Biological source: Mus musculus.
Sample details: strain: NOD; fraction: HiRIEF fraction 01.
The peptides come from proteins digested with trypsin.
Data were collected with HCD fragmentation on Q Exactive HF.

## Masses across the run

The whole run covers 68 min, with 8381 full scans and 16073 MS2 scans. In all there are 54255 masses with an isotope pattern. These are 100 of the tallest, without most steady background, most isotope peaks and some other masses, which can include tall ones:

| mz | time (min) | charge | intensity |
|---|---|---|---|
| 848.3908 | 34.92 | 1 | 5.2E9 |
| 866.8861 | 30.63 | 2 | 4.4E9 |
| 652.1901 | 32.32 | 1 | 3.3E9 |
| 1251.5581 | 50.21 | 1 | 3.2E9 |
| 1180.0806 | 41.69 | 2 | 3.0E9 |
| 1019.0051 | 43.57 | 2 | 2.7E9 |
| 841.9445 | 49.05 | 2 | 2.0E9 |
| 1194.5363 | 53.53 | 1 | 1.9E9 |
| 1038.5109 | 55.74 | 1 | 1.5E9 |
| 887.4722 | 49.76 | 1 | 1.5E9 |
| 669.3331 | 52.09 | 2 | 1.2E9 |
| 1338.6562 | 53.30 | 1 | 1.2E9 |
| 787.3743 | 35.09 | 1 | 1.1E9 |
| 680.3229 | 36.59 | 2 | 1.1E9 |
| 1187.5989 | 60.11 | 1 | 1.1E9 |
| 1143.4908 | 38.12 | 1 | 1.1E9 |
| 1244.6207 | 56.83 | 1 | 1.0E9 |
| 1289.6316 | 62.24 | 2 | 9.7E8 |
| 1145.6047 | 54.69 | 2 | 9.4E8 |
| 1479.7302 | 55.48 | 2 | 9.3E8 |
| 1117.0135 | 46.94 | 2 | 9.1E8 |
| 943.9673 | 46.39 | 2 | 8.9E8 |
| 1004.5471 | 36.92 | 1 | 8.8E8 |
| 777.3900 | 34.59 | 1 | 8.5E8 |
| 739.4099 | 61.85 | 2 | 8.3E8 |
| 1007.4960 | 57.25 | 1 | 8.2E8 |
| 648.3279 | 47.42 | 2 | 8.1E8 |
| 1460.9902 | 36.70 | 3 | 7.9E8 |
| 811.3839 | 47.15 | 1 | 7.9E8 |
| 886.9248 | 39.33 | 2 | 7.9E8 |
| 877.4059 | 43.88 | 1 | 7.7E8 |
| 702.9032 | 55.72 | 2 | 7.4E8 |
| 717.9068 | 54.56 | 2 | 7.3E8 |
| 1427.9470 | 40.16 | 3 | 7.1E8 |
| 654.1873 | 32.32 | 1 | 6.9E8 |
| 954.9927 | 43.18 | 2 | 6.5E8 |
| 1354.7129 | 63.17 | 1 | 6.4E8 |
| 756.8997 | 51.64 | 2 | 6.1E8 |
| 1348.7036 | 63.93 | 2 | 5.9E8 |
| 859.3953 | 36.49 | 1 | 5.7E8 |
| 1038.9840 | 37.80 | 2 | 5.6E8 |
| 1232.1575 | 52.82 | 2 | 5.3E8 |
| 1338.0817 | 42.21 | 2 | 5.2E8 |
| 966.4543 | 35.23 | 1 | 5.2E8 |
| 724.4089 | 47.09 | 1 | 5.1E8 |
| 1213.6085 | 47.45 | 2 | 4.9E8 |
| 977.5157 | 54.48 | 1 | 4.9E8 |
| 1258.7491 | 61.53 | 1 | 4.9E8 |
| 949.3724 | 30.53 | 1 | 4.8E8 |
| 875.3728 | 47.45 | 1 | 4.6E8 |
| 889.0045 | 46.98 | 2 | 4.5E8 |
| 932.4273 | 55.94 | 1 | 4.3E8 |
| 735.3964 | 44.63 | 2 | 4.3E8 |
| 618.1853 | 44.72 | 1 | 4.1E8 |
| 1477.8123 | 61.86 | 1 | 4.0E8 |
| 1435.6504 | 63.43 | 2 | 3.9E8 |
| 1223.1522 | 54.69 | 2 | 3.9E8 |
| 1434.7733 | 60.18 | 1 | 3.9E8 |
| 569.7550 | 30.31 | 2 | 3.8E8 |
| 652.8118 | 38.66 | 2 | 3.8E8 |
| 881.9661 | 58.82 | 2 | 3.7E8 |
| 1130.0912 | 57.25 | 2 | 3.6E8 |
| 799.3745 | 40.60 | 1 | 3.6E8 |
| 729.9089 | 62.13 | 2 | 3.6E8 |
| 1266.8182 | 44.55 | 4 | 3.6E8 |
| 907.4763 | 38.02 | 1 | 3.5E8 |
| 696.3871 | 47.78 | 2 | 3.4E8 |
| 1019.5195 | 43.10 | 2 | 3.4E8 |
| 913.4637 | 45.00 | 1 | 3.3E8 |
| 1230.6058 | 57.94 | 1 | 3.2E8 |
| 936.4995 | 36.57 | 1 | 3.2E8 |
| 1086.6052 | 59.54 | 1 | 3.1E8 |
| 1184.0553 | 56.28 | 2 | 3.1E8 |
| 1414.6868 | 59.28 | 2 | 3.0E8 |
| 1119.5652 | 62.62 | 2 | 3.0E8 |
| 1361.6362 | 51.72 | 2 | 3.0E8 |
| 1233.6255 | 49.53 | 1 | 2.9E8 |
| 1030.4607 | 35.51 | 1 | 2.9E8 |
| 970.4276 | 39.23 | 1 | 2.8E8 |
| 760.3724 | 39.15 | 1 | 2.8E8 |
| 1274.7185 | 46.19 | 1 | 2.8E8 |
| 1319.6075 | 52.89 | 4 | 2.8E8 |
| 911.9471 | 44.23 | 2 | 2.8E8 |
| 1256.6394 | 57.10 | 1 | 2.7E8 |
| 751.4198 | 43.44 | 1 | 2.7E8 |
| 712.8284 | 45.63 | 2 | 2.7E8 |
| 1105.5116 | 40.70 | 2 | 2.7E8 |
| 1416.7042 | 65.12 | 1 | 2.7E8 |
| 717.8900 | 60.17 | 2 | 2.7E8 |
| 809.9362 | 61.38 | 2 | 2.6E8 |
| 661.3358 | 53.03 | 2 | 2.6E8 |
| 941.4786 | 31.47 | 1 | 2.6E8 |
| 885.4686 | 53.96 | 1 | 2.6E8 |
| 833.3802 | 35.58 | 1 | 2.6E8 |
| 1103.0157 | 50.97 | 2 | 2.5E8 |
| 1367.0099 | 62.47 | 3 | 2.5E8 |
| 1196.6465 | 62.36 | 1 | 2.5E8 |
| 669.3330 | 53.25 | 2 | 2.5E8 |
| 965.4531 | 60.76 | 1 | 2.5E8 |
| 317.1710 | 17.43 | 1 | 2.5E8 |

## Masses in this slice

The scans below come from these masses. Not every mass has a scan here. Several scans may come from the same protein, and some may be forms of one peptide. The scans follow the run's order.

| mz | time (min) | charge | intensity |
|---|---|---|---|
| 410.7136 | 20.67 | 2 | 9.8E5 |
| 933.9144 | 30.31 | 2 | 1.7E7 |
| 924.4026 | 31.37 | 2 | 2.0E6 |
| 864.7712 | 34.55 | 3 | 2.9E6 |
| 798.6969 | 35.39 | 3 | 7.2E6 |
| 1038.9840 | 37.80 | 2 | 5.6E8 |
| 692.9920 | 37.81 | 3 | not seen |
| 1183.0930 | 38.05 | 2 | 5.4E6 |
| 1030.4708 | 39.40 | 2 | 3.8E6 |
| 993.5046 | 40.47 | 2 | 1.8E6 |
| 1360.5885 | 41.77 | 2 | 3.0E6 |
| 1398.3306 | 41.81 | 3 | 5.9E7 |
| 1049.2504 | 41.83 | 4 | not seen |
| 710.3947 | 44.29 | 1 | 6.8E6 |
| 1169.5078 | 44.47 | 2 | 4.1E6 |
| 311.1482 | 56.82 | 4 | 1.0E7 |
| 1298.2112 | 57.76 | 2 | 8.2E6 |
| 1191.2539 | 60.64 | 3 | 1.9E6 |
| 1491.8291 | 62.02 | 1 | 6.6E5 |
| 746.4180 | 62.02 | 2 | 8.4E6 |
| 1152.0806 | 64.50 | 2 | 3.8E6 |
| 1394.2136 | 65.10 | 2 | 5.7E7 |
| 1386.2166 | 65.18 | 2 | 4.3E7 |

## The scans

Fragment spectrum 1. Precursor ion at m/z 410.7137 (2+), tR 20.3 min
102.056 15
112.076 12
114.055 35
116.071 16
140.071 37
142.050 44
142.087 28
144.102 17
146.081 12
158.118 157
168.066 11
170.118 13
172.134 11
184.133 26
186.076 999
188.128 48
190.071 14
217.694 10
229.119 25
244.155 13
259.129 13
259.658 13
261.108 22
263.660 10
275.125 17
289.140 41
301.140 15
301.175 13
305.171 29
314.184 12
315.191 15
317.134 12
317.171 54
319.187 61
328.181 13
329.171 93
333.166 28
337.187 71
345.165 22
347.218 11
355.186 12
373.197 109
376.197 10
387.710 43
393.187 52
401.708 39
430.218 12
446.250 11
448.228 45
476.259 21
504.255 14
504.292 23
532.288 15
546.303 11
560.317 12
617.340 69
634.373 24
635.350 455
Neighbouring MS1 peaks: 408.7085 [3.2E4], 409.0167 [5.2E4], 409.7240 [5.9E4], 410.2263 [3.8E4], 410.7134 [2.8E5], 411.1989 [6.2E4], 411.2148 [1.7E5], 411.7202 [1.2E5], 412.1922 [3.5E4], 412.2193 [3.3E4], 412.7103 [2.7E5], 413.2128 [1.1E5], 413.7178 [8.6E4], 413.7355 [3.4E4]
Best candidate: not identified

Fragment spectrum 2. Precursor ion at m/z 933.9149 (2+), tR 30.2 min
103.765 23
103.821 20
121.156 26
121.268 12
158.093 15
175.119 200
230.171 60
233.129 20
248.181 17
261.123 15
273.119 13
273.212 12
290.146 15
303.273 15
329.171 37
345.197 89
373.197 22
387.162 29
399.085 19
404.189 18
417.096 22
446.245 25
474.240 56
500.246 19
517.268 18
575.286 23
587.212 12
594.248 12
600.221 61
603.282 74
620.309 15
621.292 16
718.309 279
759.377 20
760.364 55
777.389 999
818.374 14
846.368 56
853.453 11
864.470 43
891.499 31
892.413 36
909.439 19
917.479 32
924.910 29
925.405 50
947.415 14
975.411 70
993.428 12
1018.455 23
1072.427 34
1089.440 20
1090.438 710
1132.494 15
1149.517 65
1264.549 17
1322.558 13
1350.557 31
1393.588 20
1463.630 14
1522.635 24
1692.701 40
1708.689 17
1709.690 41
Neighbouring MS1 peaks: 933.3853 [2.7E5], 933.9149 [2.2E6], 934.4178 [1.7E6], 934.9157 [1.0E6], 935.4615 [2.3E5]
Best candidate: [+229.1629]-DEEDQEDPYLNDR, probability 99%
Peak labels: 777.389 (y(6)), 1090.438 (b(7)), 718.309 (b(4)), 175.119 (y(1)), 345.197 (b(1)), 603.282 (b(3)), 975.411 (b(6)), 1149.517 (y(9)), 230.171 (cleaved tag), 474.240 (b(2)), 846.368 (b(5)), 760.364 (y(6)-NH3), 925.405 (parent-NH3++), 1692.701 (b(12)), 892.413 (y(7)), 1072.427 (b(7)-H2O), 1350.557 (b(9)), 924.910 (parent-H2O++), 387.162 (y(3)-NH3), 446.245 (a(2)), 1522.635 (y(12)), 575.286 (a(3)), 1393.588 (y(11)), 233.129 (PY-CO internal), 759.377 (y(6)-H2O), 500.246 (y(4)-NH3), 404.189 (y(3)), 517.268 (y(4)), 1264.549 (y(10)), 290.146 (y(2)), 261.123 (PY internal), 158.093 (y(1)-NH3), 1132.494 (y(9)-NH3), 818.374 (a(5)), 947.415 (a(6)), 1463.630 (b(10)), 1322.558 (a(9)), 273.119 (y(2)-NH3)

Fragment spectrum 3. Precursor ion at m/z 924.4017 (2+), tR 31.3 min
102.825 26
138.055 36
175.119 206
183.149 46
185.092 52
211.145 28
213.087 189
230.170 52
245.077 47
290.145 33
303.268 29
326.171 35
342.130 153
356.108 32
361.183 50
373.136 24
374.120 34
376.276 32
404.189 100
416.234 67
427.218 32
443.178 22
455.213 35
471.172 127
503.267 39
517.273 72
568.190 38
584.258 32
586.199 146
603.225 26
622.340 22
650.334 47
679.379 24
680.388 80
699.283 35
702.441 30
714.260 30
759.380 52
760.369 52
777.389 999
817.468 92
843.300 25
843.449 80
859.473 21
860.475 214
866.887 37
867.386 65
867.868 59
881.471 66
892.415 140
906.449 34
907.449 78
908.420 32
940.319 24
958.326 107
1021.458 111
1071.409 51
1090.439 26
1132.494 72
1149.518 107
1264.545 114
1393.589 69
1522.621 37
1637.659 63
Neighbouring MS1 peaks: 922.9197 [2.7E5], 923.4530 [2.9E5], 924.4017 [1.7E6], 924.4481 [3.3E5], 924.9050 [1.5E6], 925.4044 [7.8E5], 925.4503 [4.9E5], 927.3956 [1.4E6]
Relative to scan 2, this peptide measures about 19.03 Da lighter. Shared peaks include that scan's y(3), y(4), y(6), y(7), y(9), y(10), y(11) and y(12). Shifted by that mass: that scan's b(1) to 326.171 (b(3) here), b(2) to 455.213 (b(4) here), b(3) to 584.258 (b(5) here), b(4) to 699.283 (b(6) here), b(7) to 1071.409 (b(9) here).
Best candidate: IPDEEDQEDPYLNDR, probability 99%
Peak labels: 777.389 (y(6)), 175.119 (y(1)), 213.087 (PD internal), 342.130 (PDE internal), 586.199 (PDEED internal), 892.415 (y(7)), 471.172 (PDEE internal), 1264.545 (y(10)), 1021.458 (y(8)), 1149.518 (y(9)), 404.189 (y(3)), 1132.494 (y(9)-NH3), 517.273 (y(4)), 1393.589 (y(11)), 1637.659 (y(13)), 185.092 (PD-CO internal), 759.380 (y(6)-H2O), 760.369 (y(6)-NH3), 1071.409 (b(9)), 245.077 (DE internal), 183.149 (a(2)), 1522.621 (y(12)), 699.283 (b(6)), 326.171 (b(3)), 455.213 (b(4)), 374.120 (DEE internal), 290.145 (y(2)), 584.258 (b(5)), 356.108 (DEE-H2O internal), 427.218 (a(4)), 714.260 (PDEEDQ internal), 211.145 (b(2)), 373.136 (EDQ internal)

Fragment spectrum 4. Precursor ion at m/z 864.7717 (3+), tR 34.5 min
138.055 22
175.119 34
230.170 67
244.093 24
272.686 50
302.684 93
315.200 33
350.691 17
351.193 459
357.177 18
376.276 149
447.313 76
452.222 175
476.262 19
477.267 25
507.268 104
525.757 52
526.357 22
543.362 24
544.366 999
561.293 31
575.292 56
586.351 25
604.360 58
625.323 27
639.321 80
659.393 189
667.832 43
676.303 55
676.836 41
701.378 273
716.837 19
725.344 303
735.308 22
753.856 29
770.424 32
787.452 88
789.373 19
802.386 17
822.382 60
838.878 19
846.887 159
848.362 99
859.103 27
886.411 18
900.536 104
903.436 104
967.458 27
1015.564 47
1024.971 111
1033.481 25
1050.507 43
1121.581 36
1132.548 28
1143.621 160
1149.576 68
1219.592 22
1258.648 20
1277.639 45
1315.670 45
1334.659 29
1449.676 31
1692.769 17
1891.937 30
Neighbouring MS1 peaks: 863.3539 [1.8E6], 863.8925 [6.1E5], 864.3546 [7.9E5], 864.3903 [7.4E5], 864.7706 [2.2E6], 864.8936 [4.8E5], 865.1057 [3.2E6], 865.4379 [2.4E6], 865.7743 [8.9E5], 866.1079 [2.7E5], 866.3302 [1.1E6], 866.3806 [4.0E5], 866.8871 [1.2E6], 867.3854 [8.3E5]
Best candidate: [+229.1629]-AREN[+0.9840]SDFVQGN[+0.9840]GADLQDPAK[+229.1629], probability 99%
Peak labels: 544.366 (y(3)), 351.193 (b(4)++), 725.344 (b(11)++), 701.378 (b(4)), 659.393 (y(4)), 452.222 (b(6)++), 1143.621 (y(9)), 846.887 (b(14)++), 376.276 (y(1)), 1024.971 (b(17)++), 900.536 (y(6)), 903.436 (b(6)), 787.452 (y(5)), 639.321 (b(9)++), 447.313 (y(2)), 1149.576 (b(8)), 230.170 (cleaved tag), 575.292 (b(8)++), 525.757 (b(7)++), 272.686 (y(3)++), 1015.564 (y(7)), 1277.639 (b(9)), 1315.670 (y(11)), 1050.507 (b(7)), 667.832 (b(10)++), 1121.581 (a(8)), 770.424 (y(5)-NH3), 1449.676 (b(11)), 1891.937 (y(16)), 753.856 (b(12)++), 1334.659 (b(10)), 1132.548 (b(8)-NH3), 967.458 (b(16)++), 586.351 (b(3)), 1033.481 (b(7)-NH3), 244.093 (QD internal), 526.357 (y(3)-H2O), 1258.648 (y(10)), 716.837 (b(11)-NH3++), 789.373 (b(13)++), 886.411 (b(6)-NH3), 357.177 (DLQ internal), 1692.769 (b(14))

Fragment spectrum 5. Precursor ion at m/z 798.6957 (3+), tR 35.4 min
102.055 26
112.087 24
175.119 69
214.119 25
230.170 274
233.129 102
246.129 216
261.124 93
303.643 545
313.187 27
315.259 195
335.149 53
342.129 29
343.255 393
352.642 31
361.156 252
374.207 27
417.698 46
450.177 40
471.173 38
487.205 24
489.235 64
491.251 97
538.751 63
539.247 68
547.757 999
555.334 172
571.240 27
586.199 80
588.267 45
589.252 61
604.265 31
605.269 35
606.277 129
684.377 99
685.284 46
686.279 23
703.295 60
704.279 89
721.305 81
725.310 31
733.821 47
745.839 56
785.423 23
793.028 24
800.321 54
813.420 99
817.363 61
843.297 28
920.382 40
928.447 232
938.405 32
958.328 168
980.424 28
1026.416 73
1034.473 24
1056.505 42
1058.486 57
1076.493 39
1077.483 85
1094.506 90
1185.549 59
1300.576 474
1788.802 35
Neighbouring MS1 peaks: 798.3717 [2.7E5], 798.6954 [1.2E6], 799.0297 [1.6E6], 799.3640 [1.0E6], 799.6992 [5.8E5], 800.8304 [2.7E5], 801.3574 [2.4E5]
Best candidate: [+229.1629]-IPDEEDQEDPYLN[+0.9840]DRC[+57.0215]R, probability 99%
Peak labels: 547.757 (y(8)++), 303.643 (y(4)++), 1300.576 (b(9)), 343.255 (b(1)), 230.170 (cleaved tag), 361.156 (y(5)++), 928.447 (b(6)), 246.129 (y(3)++), 315.259 (a(1)), 555.334 (b(3)), 606.277 (y(4)), 233.129 (PY-CO internal), 813.420 (b(5)), 684.377 (b(4)), 491.251 (y(3)), 261.124 (PY internal), 1094.506 (y(8)), 704.279 (y(5)-NH3), 1077.483 (y(8)-NH3), 721.305 (y(5)), 586.199 (PDEED internal), 1026.416 (y(16)++), 175.119 (y(1)), 539.247 (y(8)-NH3++), 489.235 (DPYL internal), 538.751 (y(8)-H2O++), 589.252 (y(4)-NH3), 817.363 (y(6)-NH3), 703.295 (y(5)-H2O), 1185.549 (b(8)), 335.149 (y(2)), 733.821 (y(11)++), 417.698 (y(6)++), 588.267 (y(4)-H2O), 1056.505 (b(7)), 920.382 (y(14)++), 1076.493 (y(8)-H2O), 471.173 (PDEE internal), 605.269 (y(9)++), 1788.802 (b(13)), 604.265 (PYLN[+0.9840]D internal), 725.310 (y(11)-NH3++), 352.642 (y(5)-NH3++), 342.129 (PDE internal), 980.424 (y(7)-NH3), 374.207 (PYL internal), 102.055 (immonium E), 112.087 (immonium R-NH3), 793.028 (parent-NH3+++), 785.423 (a(5))

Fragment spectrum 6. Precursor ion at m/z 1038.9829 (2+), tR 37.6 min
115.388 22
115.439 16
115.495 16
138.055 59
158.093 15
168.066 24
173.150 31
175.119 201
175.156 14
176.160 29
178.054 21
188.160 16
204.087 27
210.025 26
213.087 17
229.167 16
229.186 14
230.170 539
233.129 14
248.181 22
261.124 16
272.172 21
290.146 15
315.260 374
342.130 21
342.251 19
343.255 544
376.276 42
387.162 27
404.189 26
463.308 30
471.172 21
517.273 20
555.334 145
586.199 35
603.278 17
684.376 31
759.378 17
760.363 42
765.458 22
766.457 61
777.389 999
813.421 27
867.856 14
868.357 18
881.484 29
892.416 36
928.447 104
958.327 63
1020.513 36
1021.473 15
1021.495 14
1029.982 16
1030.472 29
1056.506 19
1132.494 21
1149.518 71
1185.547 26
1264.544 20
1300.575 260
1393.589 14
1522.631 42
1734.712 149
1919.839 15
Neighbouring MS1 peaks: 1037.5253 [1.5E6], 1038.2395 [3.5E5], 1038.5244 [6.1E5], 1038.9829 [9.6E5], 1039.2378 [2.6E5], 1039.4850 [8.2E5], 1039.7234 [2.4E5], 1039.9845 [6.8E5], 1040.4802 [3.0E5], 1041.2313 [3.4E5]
Compared with scan 3, this peptide measures about 229.16 Da heavier. The peaks in common include scan 3's y(3), y(4), y(6), y(7), y(9), y(10), y(11) and y(12). Moved by the same mass: that scan's b(3) to 555.334, b(4) to 684.376, b(5) to 813.421, b(6) to 928.447, b(9) to 1300.575.
Best candidate: [+229.1629]-IPDEEDQEDPYLNDR, probability 99%
Peak labels: 777.389 (y(6)), 343.255 (b(1)), 230.170 (cleaved tag), 315.260 (a(1)), 1300.575 (b(9)), 175.119 (y(1)), 1734.712 (y(14)), 555.334 (b(3)), 928.447 (b(6)), 1149.518 (y(9)), 1522.631 (y(12)), 760.363 (y(6)-NH3), 892.416 (y(7)), 586.199 (PDEED internal), 684.376 (b(4)), 1030.472 (parent-NH3++), 387.162 (y(3)-NH3), 813.421 (b(5)), 404.189 (y(3)), 1185.547 (b(8)), 471.172 (PDEE internal), 1132.494 (y(9)-NH3), 342.130 (PDE internal), 517.273 (y(4)), 1264.544 (y(10)), 1056.506 (b(7)), 868.357 (y(14)++ isotope), 213.087 (PD internal), 759.378 (y(6)-H2O), 603.278 (PYLND internal), 1029.982 (parent-H2O++), 261.124 (PY internal), 158.093 (y(1)-NH3), 290.146 (y(2)), 867.856 (y(14)++), 1393.589 (y(11)), 233.129 (PY-CO internal)

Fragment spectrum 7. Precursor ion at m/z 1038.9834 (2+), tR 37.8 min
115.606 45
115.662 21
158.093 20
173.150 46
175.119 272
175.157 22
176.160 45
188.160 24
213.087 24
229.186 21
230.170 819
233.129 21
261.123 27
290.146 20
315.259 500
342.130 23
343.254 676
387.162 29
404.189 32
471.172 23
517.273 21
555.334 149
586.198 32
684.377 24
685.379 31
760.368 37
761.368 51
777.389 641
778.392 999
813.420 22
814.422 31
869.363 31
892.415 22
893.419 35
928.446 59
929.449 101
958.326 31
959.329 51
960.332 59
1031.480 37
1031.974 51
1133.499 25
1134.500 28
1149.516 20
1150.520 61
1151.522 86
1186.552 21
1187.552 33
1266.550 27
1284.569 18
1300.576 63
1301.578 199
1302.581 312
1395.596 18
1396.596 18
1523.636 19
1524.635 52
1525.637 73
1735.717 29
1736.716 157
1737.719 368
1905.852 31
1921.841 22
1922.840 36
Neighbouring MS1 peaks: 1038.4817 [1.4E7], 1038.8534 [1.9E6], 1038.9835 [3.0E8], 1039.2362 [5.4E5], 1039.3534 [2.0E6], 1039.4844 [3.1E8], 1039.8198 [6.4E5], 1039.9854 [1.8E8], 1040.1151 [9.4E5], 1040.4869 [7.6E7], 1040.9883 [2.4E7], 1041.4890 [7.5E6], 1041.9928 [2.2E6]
Same precursor as scan 6 and at about the same time. Shared peaks include scan 6's b(9), y(1), y(2), y(3), y(4), y(6), y(7) and y(9).
Best candidate: [+229.1629]-IPDEEDQEDPYLNDR, probability 99%
Peak labels: 230.170 (cleaved tag), 343.254 (b(1)), 777.389 (y(6)), 315.259 (a(1)), 175.119 (y(1)), 555.334 (b(3)), 1300.576 (b(9)), 928.446 (b(6)), 760.368 (y(6)-NH3), 586.198 (PDEED internal), 404.189 (y(3)), 387.162 (y(3)-NH3), 684.377 (b(4)), 342.130 (PDE internal), 471.172 (PDEE internal), 813.420 (b(5)), 892.415 (y(7)), 517.273 (y(4)), 290.146 (y(2)), 158.093 (y(1)-NH3), 1149.516 (y(9))

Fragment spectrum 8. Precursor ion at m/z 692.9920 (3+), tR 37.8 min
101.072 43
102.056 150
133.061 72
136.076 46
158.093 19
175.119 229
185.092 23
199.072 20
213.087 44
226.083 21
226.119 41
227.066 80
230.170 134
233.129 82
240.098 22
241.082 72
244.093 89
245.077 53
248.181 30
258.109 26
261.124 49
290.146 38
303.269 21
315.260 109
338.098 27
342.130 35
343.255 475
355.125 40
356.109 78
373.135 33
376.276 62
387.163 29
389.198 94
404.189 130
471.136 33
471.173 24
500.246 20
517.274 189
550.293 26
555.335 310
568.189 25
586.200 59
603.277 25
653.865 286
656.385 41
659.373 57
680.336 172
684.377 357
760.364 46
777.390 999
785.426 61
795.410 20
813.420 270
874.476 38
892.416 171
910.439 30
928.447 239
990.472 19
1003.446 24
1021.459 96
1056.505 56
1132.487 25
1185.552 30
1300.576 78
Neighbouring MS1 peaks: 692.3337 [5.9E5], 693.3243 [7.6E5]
The same neutral mass as scan 7, in a different charge state and at about the same time. Recurring here: scan 7's b(6), b(9), y(1), y(2), y(3), y(4), y(6) and y(7).
Best candidate: [+229.1629]-IPDEEDQEDPYLNDR, probability 99%
Peak labels: 777.390 (y(6)), 343.255 (b(1)), 684.377 (b(4)), 555.335 (b(3)), 813.420 (b(5)), 928.447 (b(6)), 175.119 (y(1)), 517.274 (y(4)), 680.336 (y(5)), 892.416 (y(7)), 102.056 (immonium E), 230.170 (cleaved tag), 404.189 (y(3)), 315.260 (a(1)), 1021.459 (y(8)), 389.198 (y(6)++), 244.093 (DQ internal), 233.129 (PY-CO internal), 227.066 (DE-H2O internal), 1300.576 (b(9)), 785.426 (a(5)), 586.200 (PDEED internal), 1056.505 (b(7)), 245.077 (DE internal), 261.124 (PY internal), 760.364 (y(6)-NH3), 136.076 (immonium Y), 213.087 (PD internal), 101.072 (immonium Q), 656.385 (a(4)), 355.125 (EDQ-H2O internal), 290.146 (y(2)), 342.130 (PDE internal), 373.135 (EDQ internal), 910.439 (b(6)-H2O), 1185.552 (b(8)), 387.163 (y(3)-NH3), 258.109 (QE internal), 1132.487 (y(9)-NH3), 603.277 (PYLND internal), 1003.446 (y(8)-H2O), 471.173 (PDEE internal), 185.092 (PD-CO internal), 240.098 (QE-H2O internal), 795.410 (b(5)-H2O), 500.246 (y(4)-NH3), 158.093 (y(1)-NH3)

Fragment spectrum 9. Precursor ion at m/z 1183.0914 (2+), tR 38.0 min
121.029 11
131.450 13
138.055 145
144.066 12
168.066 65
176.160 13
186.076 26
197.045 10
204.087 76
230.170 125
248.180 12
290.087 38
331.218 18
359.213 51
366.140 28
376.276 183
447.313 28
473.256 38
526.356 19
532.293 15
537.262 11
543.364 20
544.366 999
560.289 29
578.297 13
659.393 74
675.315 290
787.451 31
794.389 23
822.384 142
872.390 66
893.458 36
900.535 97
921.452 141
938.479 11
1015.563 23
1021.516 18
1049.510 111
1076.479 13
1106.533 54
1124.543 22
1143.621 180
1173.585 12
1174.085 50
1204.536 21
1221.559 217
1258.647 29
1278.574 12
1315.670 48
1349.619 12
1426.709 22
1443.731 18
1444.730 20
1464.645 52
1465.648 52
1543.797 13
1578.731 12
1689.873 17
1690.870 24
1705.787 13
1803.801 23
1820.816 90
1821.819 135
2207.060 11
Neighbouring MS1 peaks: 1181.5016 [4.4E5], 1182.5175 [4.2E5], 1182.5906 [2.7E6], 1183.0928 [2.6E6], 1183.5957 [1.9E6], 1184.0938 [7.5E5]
Best candidate: [+229.1629]-ENSDFVQGN[+0.9840]GADLQDPAK[+229.1629] picked at isotope +1, probability 90%
Peak labels: 544.366 (y(3)), 675.315 (b(4)), 1221.559 (b(9)), 376.276 (y(1)), 1143.621 (y(9)), 822.384 (b(5)), 921.452 (b(6)), 1821.819 (b(15) isotope), 230.170 (cleaved tag), 1049.510 (b(7)), 900.535 (y(6)), 1820.816 (b(15)), 659.393 (y(4)), 1106.533 (b(8)), 1465.648 (b(12) isotope), 1464.645 (b(12)), 359.213 (b(1)), 1174.085 (parent-NH3++), 1315.670 (y(11)), 473.256 (b(2)), 893.458 (a(6)), 787.451 (y(5)), 1258.647 (y(10)), 560.289 (b(3)), 447.313 (y(2)), 1690.870 (y(14) isotope), 794.389 (a(5)), 1803.801 (b(15)-NH3), 1015.563 (y(7)), 1426.709 (y(12)-NH3), 1204.536 (b(9)-NH3), 1444.730 (y(12) isotope), 526.356 (y(3)-H2O), 1021.516 (a(7)), 1443.731 (y(12)), 331.218 (a(1)), 1689.873 (y(14)), 532.293 (a(3)), 1705.787 (b(14)), 1278.574 (b(10)), 1349.619 (b(11)), 1173.585 (parent-H2O++)

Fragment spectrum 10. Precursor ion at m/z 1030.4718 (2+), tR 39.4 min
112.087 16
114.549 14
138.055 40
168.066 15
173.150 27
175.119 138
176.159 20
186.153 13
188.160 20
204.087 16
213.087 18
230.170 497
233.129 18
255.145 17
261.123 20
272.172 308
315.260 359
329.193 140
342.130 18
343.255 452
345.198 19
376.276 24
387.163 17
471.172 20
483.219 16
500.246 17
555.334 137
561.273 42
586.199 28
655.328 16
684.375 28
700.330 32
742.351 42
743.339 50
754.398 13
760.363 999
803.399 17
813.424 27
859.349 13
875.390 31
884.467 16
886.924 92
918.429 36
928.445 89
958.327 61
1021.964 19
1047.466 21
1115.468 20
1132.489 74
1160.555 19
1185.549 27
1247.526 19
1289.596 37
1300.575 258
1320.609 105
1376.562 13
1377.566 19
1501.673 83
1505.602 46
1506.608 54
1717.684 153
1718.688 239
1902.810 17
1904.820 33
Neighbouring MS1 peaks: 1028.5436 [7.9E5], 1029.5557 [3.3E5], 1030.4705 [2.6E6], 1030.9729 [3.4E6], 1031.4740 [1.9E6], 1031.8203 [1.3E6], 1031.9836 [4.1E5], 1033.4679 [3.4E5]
Compared with scan 6, this peptide measures about 17.02 Da lighter. The peaks in common include that scan's b(1), b(3), b(4), b(5), b(6), b(8), b(9) and y(1). Shifted by that mass: that scan's y(3) to 387.163, y(4) to 500.246, y(6) to 760.363, y(7) to 875.390, y(9) to 1132.489.
Best candidate: [+229.1629]-IPDEEDQEDPYLN[-17.0265]DR, probability 70%
Peak labels: 760.363 (y(6)), 230.170 (cleaved tag), 343.255 (b(1)), 315.260 (a(1)), 1300.575 (b(9)), 1718.688 (y(14) isotope), 1717.684 (y(14)), 175.119 (y(1)), 555.334 (b(3)), 928.445 (b(6)), 1132.489 (y(9)), 1506.608 (y(12) isotope), 743.339 (y(6)-NH3), 1505.602 (y(12)), 742.351 (y(6)-H2O), 875.390 (y(7)), 684.375 (b(4)), 586.199 (PDEED internal), 1185.549 (b(8)), 813.424 (b(5)), 471.172 (PDEE internal), 1115.468 (y(9)-NH3), 261.123 (PY internal), 1247.526 (y(10)), 1377.566 (y(11) isotope), 1021.964 (parent-NH3++), 342.130 (PDE internal), 233.129 (PY-CO internal), 213.087 (PD internal), 387.163 (y(3)), 500.246 (y(4)), 112.087 (immonium R-NH3), 483.219 (y(4)-NH3), 1376.562 (y(11)), 859.349 (y(14)++)

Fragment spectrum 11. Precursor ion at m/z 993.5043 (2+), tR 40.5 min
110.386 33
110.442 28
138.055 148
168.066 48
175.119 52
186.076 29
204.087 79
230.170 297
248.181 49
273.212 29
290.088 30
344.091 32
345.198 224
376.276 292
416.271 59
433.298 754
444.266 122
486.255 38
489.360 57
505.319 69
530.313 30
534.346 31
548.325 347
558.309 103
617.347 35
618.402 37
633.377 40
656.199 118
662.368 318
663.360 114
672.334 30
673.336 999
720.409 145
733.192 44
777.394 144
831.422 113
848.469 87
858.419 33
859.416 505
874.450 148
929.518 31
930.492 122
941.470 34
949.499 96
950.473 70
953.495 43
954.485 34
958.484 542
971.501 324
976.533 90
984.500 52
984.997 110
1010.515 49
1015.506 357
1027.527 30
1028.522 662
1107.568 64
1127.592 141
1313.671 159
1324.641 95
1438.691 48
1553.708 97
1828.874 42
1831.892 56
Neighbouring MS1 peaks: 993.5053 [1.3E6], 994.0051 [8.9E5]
Best candidate: [+229.1629]-DVNDWVGPPN[+0.9840]NN[+0.9840]GK[+229.1629], probability 95%
Peak labels: 673.336 (b(4)), 433.298 (y(2)), 1028.522 (y(8)), 958.484 (b(6)), 859.416 (b(5)), 1015.506 (b(7)), 548.325 (y(3)), 971.501 (y(7)), 662.368 (y(4)), 230.170 (cleaved tag), 376.276 (y(1)), 345.198 (b(1)), 1313.671 (y(10)), 874.450 (y(6)), 777.394 (y(5)), 1127.592 (y(9)), 444.266 (b(2)), 930.492 (a(6)), 831.422 (a(5)), 984.997 (parent-NH3++), 558.309 (b(3)), 1553.708 (b(12)), 1324.641 (b(10)), 416.271 (a(2)), 984.500 (parent-H2O++), 1438.691 (b(11)), 486.255 (y(7)++), 530.313 (a(3))

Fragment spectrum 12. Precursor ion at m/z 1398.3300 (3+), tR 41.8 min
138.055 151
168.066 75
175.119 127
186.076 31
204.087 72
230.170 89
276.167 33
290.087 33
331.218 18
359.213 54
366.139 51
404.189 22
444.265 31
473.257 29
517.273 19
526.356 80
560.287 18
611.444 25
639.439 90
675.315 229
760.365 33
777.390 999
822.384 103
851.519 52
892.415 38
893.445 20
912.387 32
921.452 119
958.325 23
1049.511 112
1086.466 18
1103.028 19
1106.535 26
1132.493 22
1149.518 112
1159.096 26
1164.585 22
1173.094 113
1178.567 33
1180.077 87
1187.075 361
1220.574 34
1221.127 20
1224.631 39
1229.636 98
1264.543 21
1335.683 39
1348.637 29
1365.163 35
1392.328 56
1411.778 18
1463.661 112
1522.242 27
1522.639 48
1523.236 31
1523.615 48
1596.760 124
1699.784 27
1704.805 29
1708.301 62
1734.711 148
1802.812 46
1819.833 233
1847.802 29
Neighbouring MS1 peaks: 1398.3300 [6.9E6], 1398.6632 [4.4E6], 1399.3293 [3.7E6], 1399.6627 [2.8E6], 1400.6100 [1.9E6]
Best candidate: [+229.1629]-ENSDFVQGNGADLQDPAK[+229.1629]IPDEEDQEDPYLNDR picked at isotope +1, probability 99%
Peak labels: 777.390 (y(6)), 1187.075 (y(18)++), 1819.833 (b(15)), 675.315 (b(4)), 1734.711 (y(14)), 175.119 (y(1)), 921.452 (b(6)), 1173.094 (b(18)++), 1049.511 (b(7)), 1149.518 (y(9)), 1463.661 (b(12)), 822.384 (b(5)), 1229.636 (b(19)++), 639.439 (PAK[+229.1629]I internal), 230.170 (cleaved tag), 526.356 (PAK[+229.1629] internal), 1708.301 (b(27)++), 1392.328 (parent-NH3+++), 359.213 (b(1)), 851.519 (PAK[+229.1629]IPD internal), 1522.639 (y(12)), 1802.812 (b(15)-NH3), 1335.683 (b(21)++), 892.415 (y(7)), 1365.163 (y(21)++), 1220.574 (b(9)), 760.365 (y(6)-NH3), 1178.567 (y(18)-NH3++), 1704.805 (b(14)), 473.257 (b(2)), 1847.802 (y(15)), 1348.637 (b(11)), 1699.784 (b(27)-NH3++), 1522.242 (b(24)++), 1106.535 (b(8)), 1132.493 (y(9)-NH3), 404.189 (y(3)), 1164.585 (b(18)-NH3++), 1264.543 (y(10)), 1221.127 (b(19)-NH3++), 517.273 (y(4)), 1103.028 (y(16)++), 331.218 (a(1)), 560.287 (b(3))

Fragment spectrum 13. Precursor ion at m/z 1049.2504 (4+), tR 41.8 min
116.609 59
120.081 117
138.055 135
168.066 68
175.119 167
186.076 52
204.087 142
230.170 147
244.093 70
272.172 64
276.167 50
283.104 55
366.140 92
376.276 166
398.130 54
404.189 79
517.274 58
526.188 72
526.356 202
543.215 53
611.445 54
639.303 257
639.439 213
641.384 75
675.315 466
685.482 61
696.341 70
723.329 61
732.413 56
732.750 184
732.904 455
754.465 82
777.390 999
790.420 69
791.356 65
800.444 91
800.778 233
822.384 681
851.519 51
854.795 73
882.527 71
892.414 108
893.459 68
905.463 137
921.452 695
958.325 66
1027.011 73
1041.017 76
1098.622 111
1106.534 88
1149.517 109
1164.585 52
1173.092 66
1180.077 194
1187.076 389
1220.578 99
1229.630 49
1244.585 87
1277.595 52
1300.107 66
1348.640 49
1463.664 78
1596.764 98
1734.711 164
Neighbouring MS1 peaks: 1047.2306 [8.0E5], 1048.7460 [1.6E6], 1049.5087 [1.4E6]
Best candidate: [+229.1629]-ENSDFVQGNGADLQDPAK[+229.1629]IPDEEDQEDPYLNDR picked at isotope +2, probability 99%
Peak labels: 777.390 (y(6)), 921.452 (b(6)), 822.384 (b(5)), 675.315 (b(4)), 1187.076 (y(18)++), 639.439 (PAK[+229.1629]I internal), 526.356 (PAK[+229.1629] internal), 175.119 (y(1)), 1734.711 (y(14)), 230.170 (cleaved tag), 120.081 (immonium F), 1149.517 (y(9)), 892.414 (y(7)), 1220.578 (b(9)), 1106.534 (b(8)), 1244.585 (y(19)++), 404.189 (y(3)), 1463.664 (b(12)), 641.384 (DPAK[+229.1629] internal), 244.093 (QD internal), 893.459 (a(6)), 1300.107 (y(20)-NH3++), 1173.092 (b(18)++), 517.274 (y(4)), 1277.595 (b(10)), 1164.585 (b(18)-NH3++), 851.519 (PAK[+229.1629]IPD internal), 1229.630 (b(19)++), 1348.640 (b(11))

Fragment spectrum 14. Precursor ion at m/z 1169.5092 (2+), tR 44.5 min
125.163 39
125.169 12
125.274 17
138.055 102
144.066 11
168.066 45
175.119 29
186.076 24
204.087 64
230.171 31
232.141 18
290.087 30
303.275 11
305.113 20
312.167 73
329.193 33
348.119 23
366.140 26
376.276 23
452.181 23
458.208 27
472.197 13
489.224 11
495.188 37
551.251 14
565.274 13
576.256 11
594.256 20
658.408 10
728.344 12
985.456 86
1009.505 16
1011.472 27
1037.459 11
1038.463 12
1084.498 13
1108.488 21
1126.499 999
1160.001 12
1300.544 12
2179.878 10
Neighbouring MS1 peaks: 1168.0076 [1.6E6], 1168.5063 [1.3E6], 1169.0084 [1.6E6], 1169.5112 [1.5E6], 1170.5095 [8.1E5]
Best candidate: [+229.1629]-DDISSYEC[+57.0215]WC[+57.0215]QVGFEGR picked at isotope +1, probability 50%
Peak labels: 230.171 (cleaved tag), 175.119 (y(1)), 232.141 (y(2)), 565.274 (y(5)), 1160.001 (parent-H2O++)

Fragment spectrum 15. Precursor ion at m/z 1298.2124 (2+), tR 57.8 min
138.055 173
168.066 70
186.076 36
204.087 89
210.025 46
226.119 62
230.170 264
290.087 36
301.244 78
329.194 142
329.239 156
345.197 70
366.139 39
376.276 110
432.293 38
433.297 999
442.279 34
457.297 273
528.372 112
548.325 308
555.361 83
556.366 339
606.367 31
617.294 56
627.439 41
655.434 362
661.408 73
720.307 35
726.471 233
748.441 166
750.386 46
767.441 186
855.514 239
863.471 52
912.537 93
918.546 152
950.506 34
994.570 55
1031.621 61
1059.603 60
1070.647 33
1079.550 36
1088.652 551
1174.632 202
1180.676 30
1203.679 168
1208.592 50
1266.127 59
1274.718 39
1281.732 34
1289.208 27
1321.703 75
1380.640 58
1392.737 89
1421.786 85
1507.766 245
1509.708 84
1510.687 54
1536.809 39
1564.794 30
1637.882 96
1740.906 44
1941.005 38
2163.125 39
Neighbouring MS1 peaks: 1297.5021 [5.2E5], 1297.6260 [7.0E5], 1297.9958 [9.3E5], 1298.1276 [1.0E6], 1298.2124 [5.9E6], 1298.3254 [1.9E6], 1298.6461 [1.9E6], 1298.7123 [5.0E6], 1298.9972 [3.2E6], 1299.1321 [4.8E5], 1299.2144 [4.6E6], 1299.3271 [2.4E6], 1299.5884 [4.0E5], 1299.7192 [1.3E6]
Best candidate: [+229.1629]-VQVVAEGFDFAN[+0.9840]GIGISLDGK[+229.1629], probability 99%
Peak labels: 433.297 (y(2)), 1088.652 (y(9)), 655.434 (b(4)), 556.366 (b(3)), 548.325 (y(3)), 457.297 (b(2)), 230.170 (cleaved tag), 1507.766 (b(12)), 855.514 (b(6)), 726.471 (b(5)), 1174.632 (b(9)), 1203.679 (y(10)), 748.441 (y(5)), 329.239 (b(1)), 918.546 (y(7)), 528.372 (a(3)), 376.276 (y(1)), 912.537 (b(7)), 1392.737 (b(11)), 1421.786 (y(12)), 301.244 (a(1)), 1321.703 (b(10)), 661.408 (y(4)), 1031.621 (y(8)), 1059.603 (b(8)), 1740.906 (y(15)), 627.439 (a(4)), 2163.125 (b(19)), 1274.718 (y(11)), 1536.809 (y(13)), 1070.647 (y(9)-H2O), 1564.794 (b(13)), 1289.208 (parent-H2O++)

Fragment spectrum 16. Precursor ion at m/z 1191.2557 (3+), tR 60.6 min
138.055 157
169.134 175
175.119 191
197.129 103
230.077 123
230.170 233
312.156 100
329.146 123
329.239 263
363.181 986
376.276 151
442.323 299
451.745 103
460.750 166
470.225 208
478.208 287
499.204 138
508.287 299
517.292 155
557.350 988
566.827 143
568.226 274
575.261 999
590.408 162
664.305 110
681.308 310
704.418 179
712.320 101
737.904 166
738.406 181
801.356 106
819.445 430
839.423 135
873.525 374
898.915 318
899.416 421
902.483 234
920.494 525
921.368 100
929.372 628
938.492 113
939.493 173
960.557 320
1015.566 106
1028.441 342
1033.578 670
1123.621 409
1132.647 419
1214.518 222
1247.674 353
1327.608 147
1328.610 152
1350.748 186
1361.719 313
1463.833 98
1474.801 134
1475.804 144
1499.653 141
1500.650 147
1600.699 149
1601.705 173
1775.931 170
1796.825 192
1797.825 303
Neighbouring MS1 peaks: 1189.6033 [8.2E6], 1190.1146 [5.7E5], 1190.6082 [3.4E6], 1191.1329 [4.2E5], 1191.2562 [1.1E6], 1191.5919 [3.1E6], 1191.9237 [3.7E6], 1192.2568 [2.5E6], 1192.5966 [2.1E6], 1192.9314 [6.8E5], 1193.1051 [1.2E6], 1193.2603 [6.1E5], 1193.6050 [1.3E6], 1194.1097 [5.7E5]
Best candidate: [+229.1629]-VLN[+0.9840]FDTLVDNISVDPVTGDLWVGC[+57.0215]HPN[+0.9840]GMR, probability 99%
Peak labels: 575.261 (y(5)), 557.350 (b(3)), 363.181 (y(3)), 1033.578 (b(7)), 929.372 (y(8)), 920.494 (b(6)), 819.445 (b(5)), 899.416 (y(16)++ isotope), 1132.647 (b(8)), 1247.674 (b(9)), 1028.441 (y(9)), 898.915 (y(16)++), 1361.719 (b(10)), 1797.825 (y(16) isotope), 442.323 (b(2)), 478.208 (y(4)), 329.239 (b(1)), 902.483 (b(6)-H2O), 230.170 (cleaved tag), 1214.518 (y(10)), 470.225 (PVTGD internal), 1796.825 (y(16)), 175.119 (y(1)), 704.418 (b(4)), 169.134 (PV-CO internal), 1601.705 (y(14) isotope), 1775.931 (b(14)), 1328.610 (y(11) isotope), 1600.699 (y(14)), 1327.608 (y(11)), 1500.650 (y(13) isotope), 1475.804 (b(11) isotope), 1499.653 (y(13)), 1474.801 (b(11)), 230.077 (DN internal), 329.146 (VDN internal), 664.305 (y(11)++), 1015.566 (b(7)-H2O), 197.129 (PV internal), 712.320 (y(6)), 312.156 (VDP internal)

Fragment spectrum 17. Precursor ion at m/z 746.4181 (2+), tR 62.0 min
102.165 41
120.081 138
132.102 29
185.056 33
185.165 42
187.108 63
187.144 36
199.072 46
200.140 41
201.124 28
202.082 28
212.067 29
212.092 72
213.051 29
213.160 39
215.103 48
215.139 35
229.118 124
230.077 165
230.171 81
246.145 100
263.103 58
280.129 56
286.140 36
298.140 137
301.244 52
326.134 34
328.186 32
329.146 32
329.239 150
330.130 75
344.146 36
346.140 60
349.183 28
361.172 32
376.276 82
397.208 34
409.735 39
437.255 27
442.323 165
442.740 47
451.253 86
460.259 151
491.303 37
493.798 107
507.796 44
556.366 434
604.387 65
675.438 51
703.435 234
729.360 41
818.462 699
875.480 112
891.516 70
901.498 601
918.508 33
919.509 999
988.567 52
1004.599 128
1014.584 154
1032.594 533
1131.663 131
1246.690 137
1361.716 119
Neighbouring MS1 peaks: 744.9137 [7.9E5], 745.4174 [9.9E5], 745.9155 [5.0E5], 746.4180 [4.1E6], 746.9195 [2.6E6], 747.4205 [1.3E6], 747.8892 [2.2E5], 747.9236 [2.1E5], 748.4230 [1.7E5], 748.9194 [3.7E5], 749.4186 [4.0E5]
Best candidate: [+229.1629]-VLNFDTLVDNI, probability 99%
Peak labels: 919.509 (b(6)), 818.462 (b(5)), 901.498 (b(6)-H2O), 1032.594 (b(7)), 556.366 (b(3)), 703.435 (b(4)), 442.323 (b(2)), 230.077 (DN internal), 1014.584 (b(7)-H2O), 329.239 (b(1)), 120.081 (immonium F), 1246.690 (b(9)), 1131.663 (b(8)), 1004.599 (a(7)), 229.118 (y(2)-NH3), 246.145 (y(2)), 230.171 (cleaved tag), 891.516 (a(6)), 187.108 (VD-CO internal), 263.103 (FD internal), 301.244 (a(1)), 675.438 (a(4)), 215.103 (VD internal), 185.165 (LV-CO internal), 213.160 (LV internal), 187.144 (TL-CO internal), 344.146 (y(3)-NH3), 215.139 (TL internal), 328.186 (LVD internal), 329.146 (VDN internal), 361.172 (y(3)), 132.102 (y(1)), 202.082 (DN-CO internal)

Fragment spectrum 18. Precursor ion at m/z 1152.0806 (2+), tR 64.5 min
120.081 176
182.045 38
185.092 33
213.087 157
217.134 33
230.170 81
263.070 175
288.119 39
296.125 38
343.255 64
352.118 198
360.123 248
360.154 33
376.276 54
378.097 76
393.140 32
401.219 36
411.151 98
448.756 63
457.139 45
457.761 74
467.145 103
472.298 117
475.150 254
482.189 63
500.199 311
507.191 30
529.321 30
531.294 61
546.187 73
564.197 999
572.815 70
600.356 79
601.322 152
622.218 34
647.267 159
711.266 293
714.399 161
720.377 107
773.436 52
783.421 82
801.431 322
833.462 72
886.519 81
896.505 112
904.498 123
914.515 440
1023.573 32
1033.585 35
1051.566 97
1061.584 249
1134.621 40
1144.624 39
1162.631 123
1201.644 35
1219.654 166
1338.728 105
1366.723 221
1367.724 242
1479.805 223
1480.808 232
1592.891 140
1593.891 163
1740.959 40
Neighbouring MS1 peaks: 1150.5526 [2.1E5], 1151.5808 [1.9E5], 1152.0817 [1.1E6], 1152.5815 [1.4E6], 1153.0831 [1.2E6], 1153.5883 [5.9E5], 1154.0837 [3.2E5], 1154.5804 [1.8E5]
Best candidate: [+229.1629]-IEGANSIFTGFLLFPDM[+15.9949]DA, probability 99%
Peak labels: 564.197 (y(5)), 914.515 (b(7)), 801.431 (b(6)), 500.199 (y(5)-CH4SO), 711.266 (y(6)), 475.150 (PDM[+15.9949]D internal), 1061.584 (b(8)), 360.123 (PDM[+15.9949] internal), 1367.724 (b(11) isotope), 1480.808 (b(12) isotope), 1479.805 (b(12)), 1366.723 (b(11)), 352.118 (y(3)), 120.081 (immonium F), 263.070 (DM[+15.9949] internal), 1219.654 (b(10)), 1593.891 (b(13) isotope), 714.399 (b(5)), 647.267 (y(6)-CH4SO), 213.087 (PD internal), 1592.891 (b(13)), 1162.631 (b(9)), 472.298 (b(2)), 896.505 (b(7)-H2O), 1338.728 (a(11)), 467.145 (y(4)), 783.421 (b(6)-H2O), 230.170 (cleaved tag), 886.519 (a(7)), 600.356 (b(4)), 378.097 (DM[+15.9949]D internal), 546.187 (y(5)-H2O), 343.255 (b(1)), 773.436 (a(6)), 288.119 (y(3)-CH4SO), 1144.624 (b(9)-H2O), 1201.644 (b(10)-H2O), 1033.585 (a(8)), 360.154 (FPD internal), 185.092 (PD-CO internal), 507.191 (FPDM[+15.9949] internal), 529.321 (b(3))

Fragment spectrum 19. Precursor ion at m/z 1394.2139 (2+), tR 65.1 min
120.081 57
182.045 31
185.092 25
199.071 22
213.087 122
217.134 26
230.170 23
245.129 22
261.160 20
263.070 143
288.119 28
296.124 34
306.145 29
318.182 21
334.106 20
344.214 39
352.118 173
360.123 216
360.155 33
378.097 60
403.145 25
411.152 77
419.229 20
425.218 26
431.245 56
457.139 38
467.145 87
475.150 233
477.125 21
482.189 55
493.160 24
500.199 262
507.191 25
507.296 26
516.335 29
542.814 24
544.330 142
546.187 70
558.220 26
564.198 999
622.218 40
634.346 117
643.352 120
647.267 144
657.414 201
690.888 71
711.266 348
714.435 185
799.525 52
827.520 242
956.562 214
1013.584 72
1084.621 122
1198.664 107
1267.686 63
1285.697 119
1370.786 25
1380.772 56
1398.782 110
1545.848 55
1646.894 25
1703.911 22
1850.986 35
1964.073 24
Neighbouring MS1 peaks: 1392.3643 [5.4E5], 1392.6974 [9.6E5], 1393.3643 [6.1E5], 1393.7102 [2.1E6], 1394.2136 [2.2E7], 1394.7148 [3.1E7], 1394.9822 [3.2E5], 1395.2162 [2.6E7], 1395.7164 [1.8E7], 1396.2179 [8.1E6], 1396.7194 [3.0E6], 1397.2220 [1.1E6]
Relative to scan 18, this peptide measures about 484.27 Da heavier. The peaks in common include scan 18's y(3), y(4), y(5) and y(6). Moved by the same mass: that scan's b(1) to 827.520 (b(6) here), b(2) to 956.562 (b(7) here), b(3) to 1013.584 (b(8) here), b(4) to 1084.621 (b(9) here), b(5) to 1198.664 (b(10) here).
Best candidate: [+229.1629]-NSLLGIEGANSIFTGFLLFPDM[+15.9949]DA, probability 99%
Peak labels: 564.198 (y(5)), 711.266 (y(6)), 500.199 (y(5)-CH4SO), 827.520 (b(6)), 475.150 (PDM[+15.9949]D internal), 360.123 (PDM[+15.9949] internal), 956.562 (b(7)), 657.414 (b(4)), 714.435 (b(5)), 352.118 (y(3)), 647.267 (y(6)-CH4SO), 263.070 (DM[+15.9949] internal), 544.330 (b(3)), 1084.621 (b(9)), 213.087 (PD internal), 1285.697 (b(11)), 1398.782 (b(12)), 1198.664 (b(10)), 467.145 (y(4)), 1013.584 (b(8)), 546.187 (y(5)-H2O), 1267.686 (b(11)-H2O), 378.097 (DM[+15.9949]D internal), 120.081 (immonium F), 1380.772 (b(12)-H2O), 431.245 (b(2)), 1545.848 (b(13)), 799.525 (a(6)), 344.214 (b(1)), 1850.986 (b(16)), 360.155 (FPD internal), 306.145 (FTG internal), 516.335 (a(3)), 288.119 (y(3)-CH4SO), 217.134 (FP-CO internal), 185.092 (PD-CO internal), 403.145 (y(4)-CH4SO), 1646.894 (b(14)), 507.191 (FPDM[+15.9949] internal), 1370.786 (a(12)), 1964.073 (b(17)), 230.170 (cleaved tag), 1703.911 (b(15)), 245.129 (FP internal), 318.182 (GFL internal), 261.160 (IF internal), 419.229 (IFTG internal), 334.106 (y(3)-H2O)

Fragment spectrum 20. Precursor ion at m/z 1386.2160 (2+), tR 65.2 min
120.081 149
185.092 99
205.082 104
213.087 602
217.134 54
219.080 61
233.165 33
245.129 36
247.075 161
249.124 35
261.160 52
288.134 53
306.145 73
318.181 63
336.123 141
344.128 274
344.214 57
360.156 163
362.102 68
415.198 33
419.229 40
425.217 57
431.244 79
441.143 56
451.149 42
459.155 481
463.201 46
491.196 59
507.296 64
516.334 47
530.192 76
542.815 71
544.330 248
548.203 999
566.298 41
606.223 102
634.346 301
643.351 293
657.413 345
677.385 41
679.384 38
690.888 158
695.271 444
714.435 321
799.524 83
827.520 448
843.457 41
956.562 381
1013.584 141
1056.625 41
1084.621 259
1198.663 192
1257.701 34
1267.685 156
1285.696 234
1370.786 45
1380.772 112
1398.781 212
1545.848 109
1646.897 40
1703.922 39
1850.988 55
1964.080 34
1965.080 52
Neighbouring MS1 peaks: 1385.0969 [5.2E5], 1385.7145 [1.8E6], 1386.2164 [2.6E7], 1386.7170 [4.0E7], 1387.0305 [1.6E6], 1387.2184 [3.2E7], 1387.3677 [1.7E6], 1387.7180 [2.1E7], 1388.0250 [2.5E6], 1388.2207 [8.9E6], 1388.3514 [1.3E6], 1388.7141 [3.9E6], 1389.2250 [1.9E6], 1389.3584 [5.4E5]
Against scan 19, the neutral mass is about 16.00 Da lighter. The peaks in common include that scan's b(10), b(11), b(12), b(13), b(14), b(15), b(16) and b(17). Shifted by that mass: scan 19's y(3) to 336.123, y(4) to 451.149, y(5) to 548.203, y(6) to 695.271.
Best candidate: [+229.1629]-NSLLGIEGANSIFTGFLLFPDMDA, probability 99%
Peak labels: 548.203 (y(5)), 213.087 (PD internal), 459.155 (PDMD internal), 827.520 (b(6)), 695.271 (y(6)), 956.562 (b(7)), 657.413 (b(4)), 714.435 (b(5)), 344.128 (PDM internal), 1084.621 (b(9)), 544.330 (b(3)), 1285.696 (b(11)), 1398.781 (b(12)), 1198.663 (b(10)), 360.156 (FPD internal), 247.075 (DM internal), 1267.685 (b(11)-H2O), 120.081 (immonium F), 336.123 (y(3)), 1013.584 (b(8)), 1380.772 (b(12)-H2O), 1545.848 (b(13)), 205.082 (y(2)), 185.092 (PD-CO internal), 799.524 (a(6)), 431.244 (b(2)), 530.192 (y(5)-H2O), 306.145 (FTG internal), 362.102 (DMD internal), 318.181 (GFL internal), 219.080 (DM-CO internal), 491.196 (FPDM internal), 344.214 (b(1)), 1850.988 (b(16)), 217.134 (FP-CO internal), 288.134 (FTG-H2O internal), 1965.080 (b(17) isotope), 261.160 (IF internal), 516.334 (a(3)), 1370.786 (a(12)), 451.149 (y(4)), 1056.625 (a(9)), 1646.897 (b(14)), 419.229 (IFTG internal), 1703.922 (b(15)), 245.129 (FP internal), 249.124 (FT internal), 1257.701 (a(11)), 1964.080 (b(17)), 233.165 (IF-CO internal)

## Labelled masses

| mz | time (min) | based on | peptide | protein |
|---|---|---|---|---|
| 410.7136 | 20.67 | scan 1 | no label | - |
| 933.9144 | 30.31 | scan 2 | [+229.1629]-DEEDQEDPYLNDR | Fbln1 |
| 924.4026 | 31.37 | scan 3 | IPDEEDQEDPYLNDR | Fbln1 |
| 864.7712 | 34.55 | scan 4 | [+229.1629]-AREN[+0.9840]SDFVQGN[+0.9840]GADLQDPAK[+229.1629] | Fbln1 |
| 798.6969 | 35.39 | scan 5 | [+229.1629]-IPDEEDQEDPYLN[+0.9840]DRC[+57.0215]R | Fbln1 |
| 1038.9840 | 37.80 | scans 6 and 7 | [+229.1629]-IPDEEDQEDPYLNDR | Fbln1 |
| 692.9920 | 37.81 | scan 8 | [+229.1629]-IPDEEDQEDPYLNDR | Fbln1 |
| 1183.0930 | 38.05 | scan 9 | [+229.1629]-ENSDFVQGN[+0.9840]GADLQDPAK[+229.1629] picked at isotope +1 | Fbln1 |
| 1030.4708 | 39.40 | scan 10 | [+229.1629]-IPDEEDQEDPYLN[-17.0265]DR (uncertain) | Fbln1, if the peptide is right |
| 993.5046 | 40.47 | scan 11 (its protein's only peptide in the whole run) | [+229.1629]-DVNDWVGPPN[+0.9840]NN[+0.9840]GK[+229.1629] | Amy1 (rests on one peptide) |
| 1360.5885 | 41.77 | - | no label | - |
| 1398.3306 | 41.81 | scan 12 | [+229.1629]-ENSDFVQGNGADLQDPAK[+229.1629]IPDEEDQEDPYLNDR picked at isotope +1 | Fbln1 |
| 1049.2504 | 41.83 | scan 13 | [+229.1629]-ENSDFVQGNGADLQDPAK[+229.1629]IPDEEDQEDPYLNDR picked at isotope +2 | Fbln1 |
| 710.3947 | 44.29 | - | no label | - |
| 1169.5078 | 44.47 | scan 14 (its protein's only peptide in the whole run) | [+229.1629]-DDISSYEC[+57.0215]WC[+57.0215]QVGFEGR picked at isotope +1 (uncertain) | F9, if the peptide is right (rests on one peptide) |
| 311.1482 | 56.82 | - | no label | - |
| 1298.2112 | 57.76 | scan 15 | [+229.1629]-VQVVAEGFDFAN[+0.9840]GIGISLDGK[+229.1629] | Pon1 |
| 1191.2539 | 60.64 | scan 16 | [+229.1629]-VLN[+0.9840]FDTLVDNISVDPVTGDLWVGC[+57.0215]HPN[+0.9840]GMR | Pon1 |
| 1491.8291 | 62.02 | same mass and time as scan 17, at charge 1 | [+229.1629]-VLNFDTLVDNI | Pon1 |
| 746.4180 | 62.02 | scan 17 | [+229.1629]-VLNFDTLVDNI | Pon1 |
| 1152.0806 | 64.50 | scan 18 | [+229.1629]-IEGANSIFTGFLLFPDM[+15.9949]DA | C1qb |
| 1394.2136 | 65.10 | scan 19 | [+229.1629]-NSLLGIEGANSIFTGFLLFPDM[+15.9949]DA | C1qb |
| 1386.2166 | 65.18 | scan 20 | [+229.1629]-NSLLGIEGANSIFTGFLLFPDMDA | C1qb |

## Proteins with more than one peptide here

- Scans 2, 3, 4, 5, 6, 7, 8, 9, 12 and 13: 6 peptides of Fibulin-1 (Fbln1, Q08879). These scans cover residues 147-183 of its 705 residues. Scan 10 may belong here too.
- Scans 15, 16 and 17: 3 peptides of Serum paraoxonase/arylesterase 1 (Pon1, P52430). These scans cover residues 213-233 and 261-290 of its 355 residues.
- Scans 18, 19 and 20: 2 peptides of Complement C1q subcomponent subunit B (C1qb, P14106). These scans cover residues 230-253 of its 253 residues.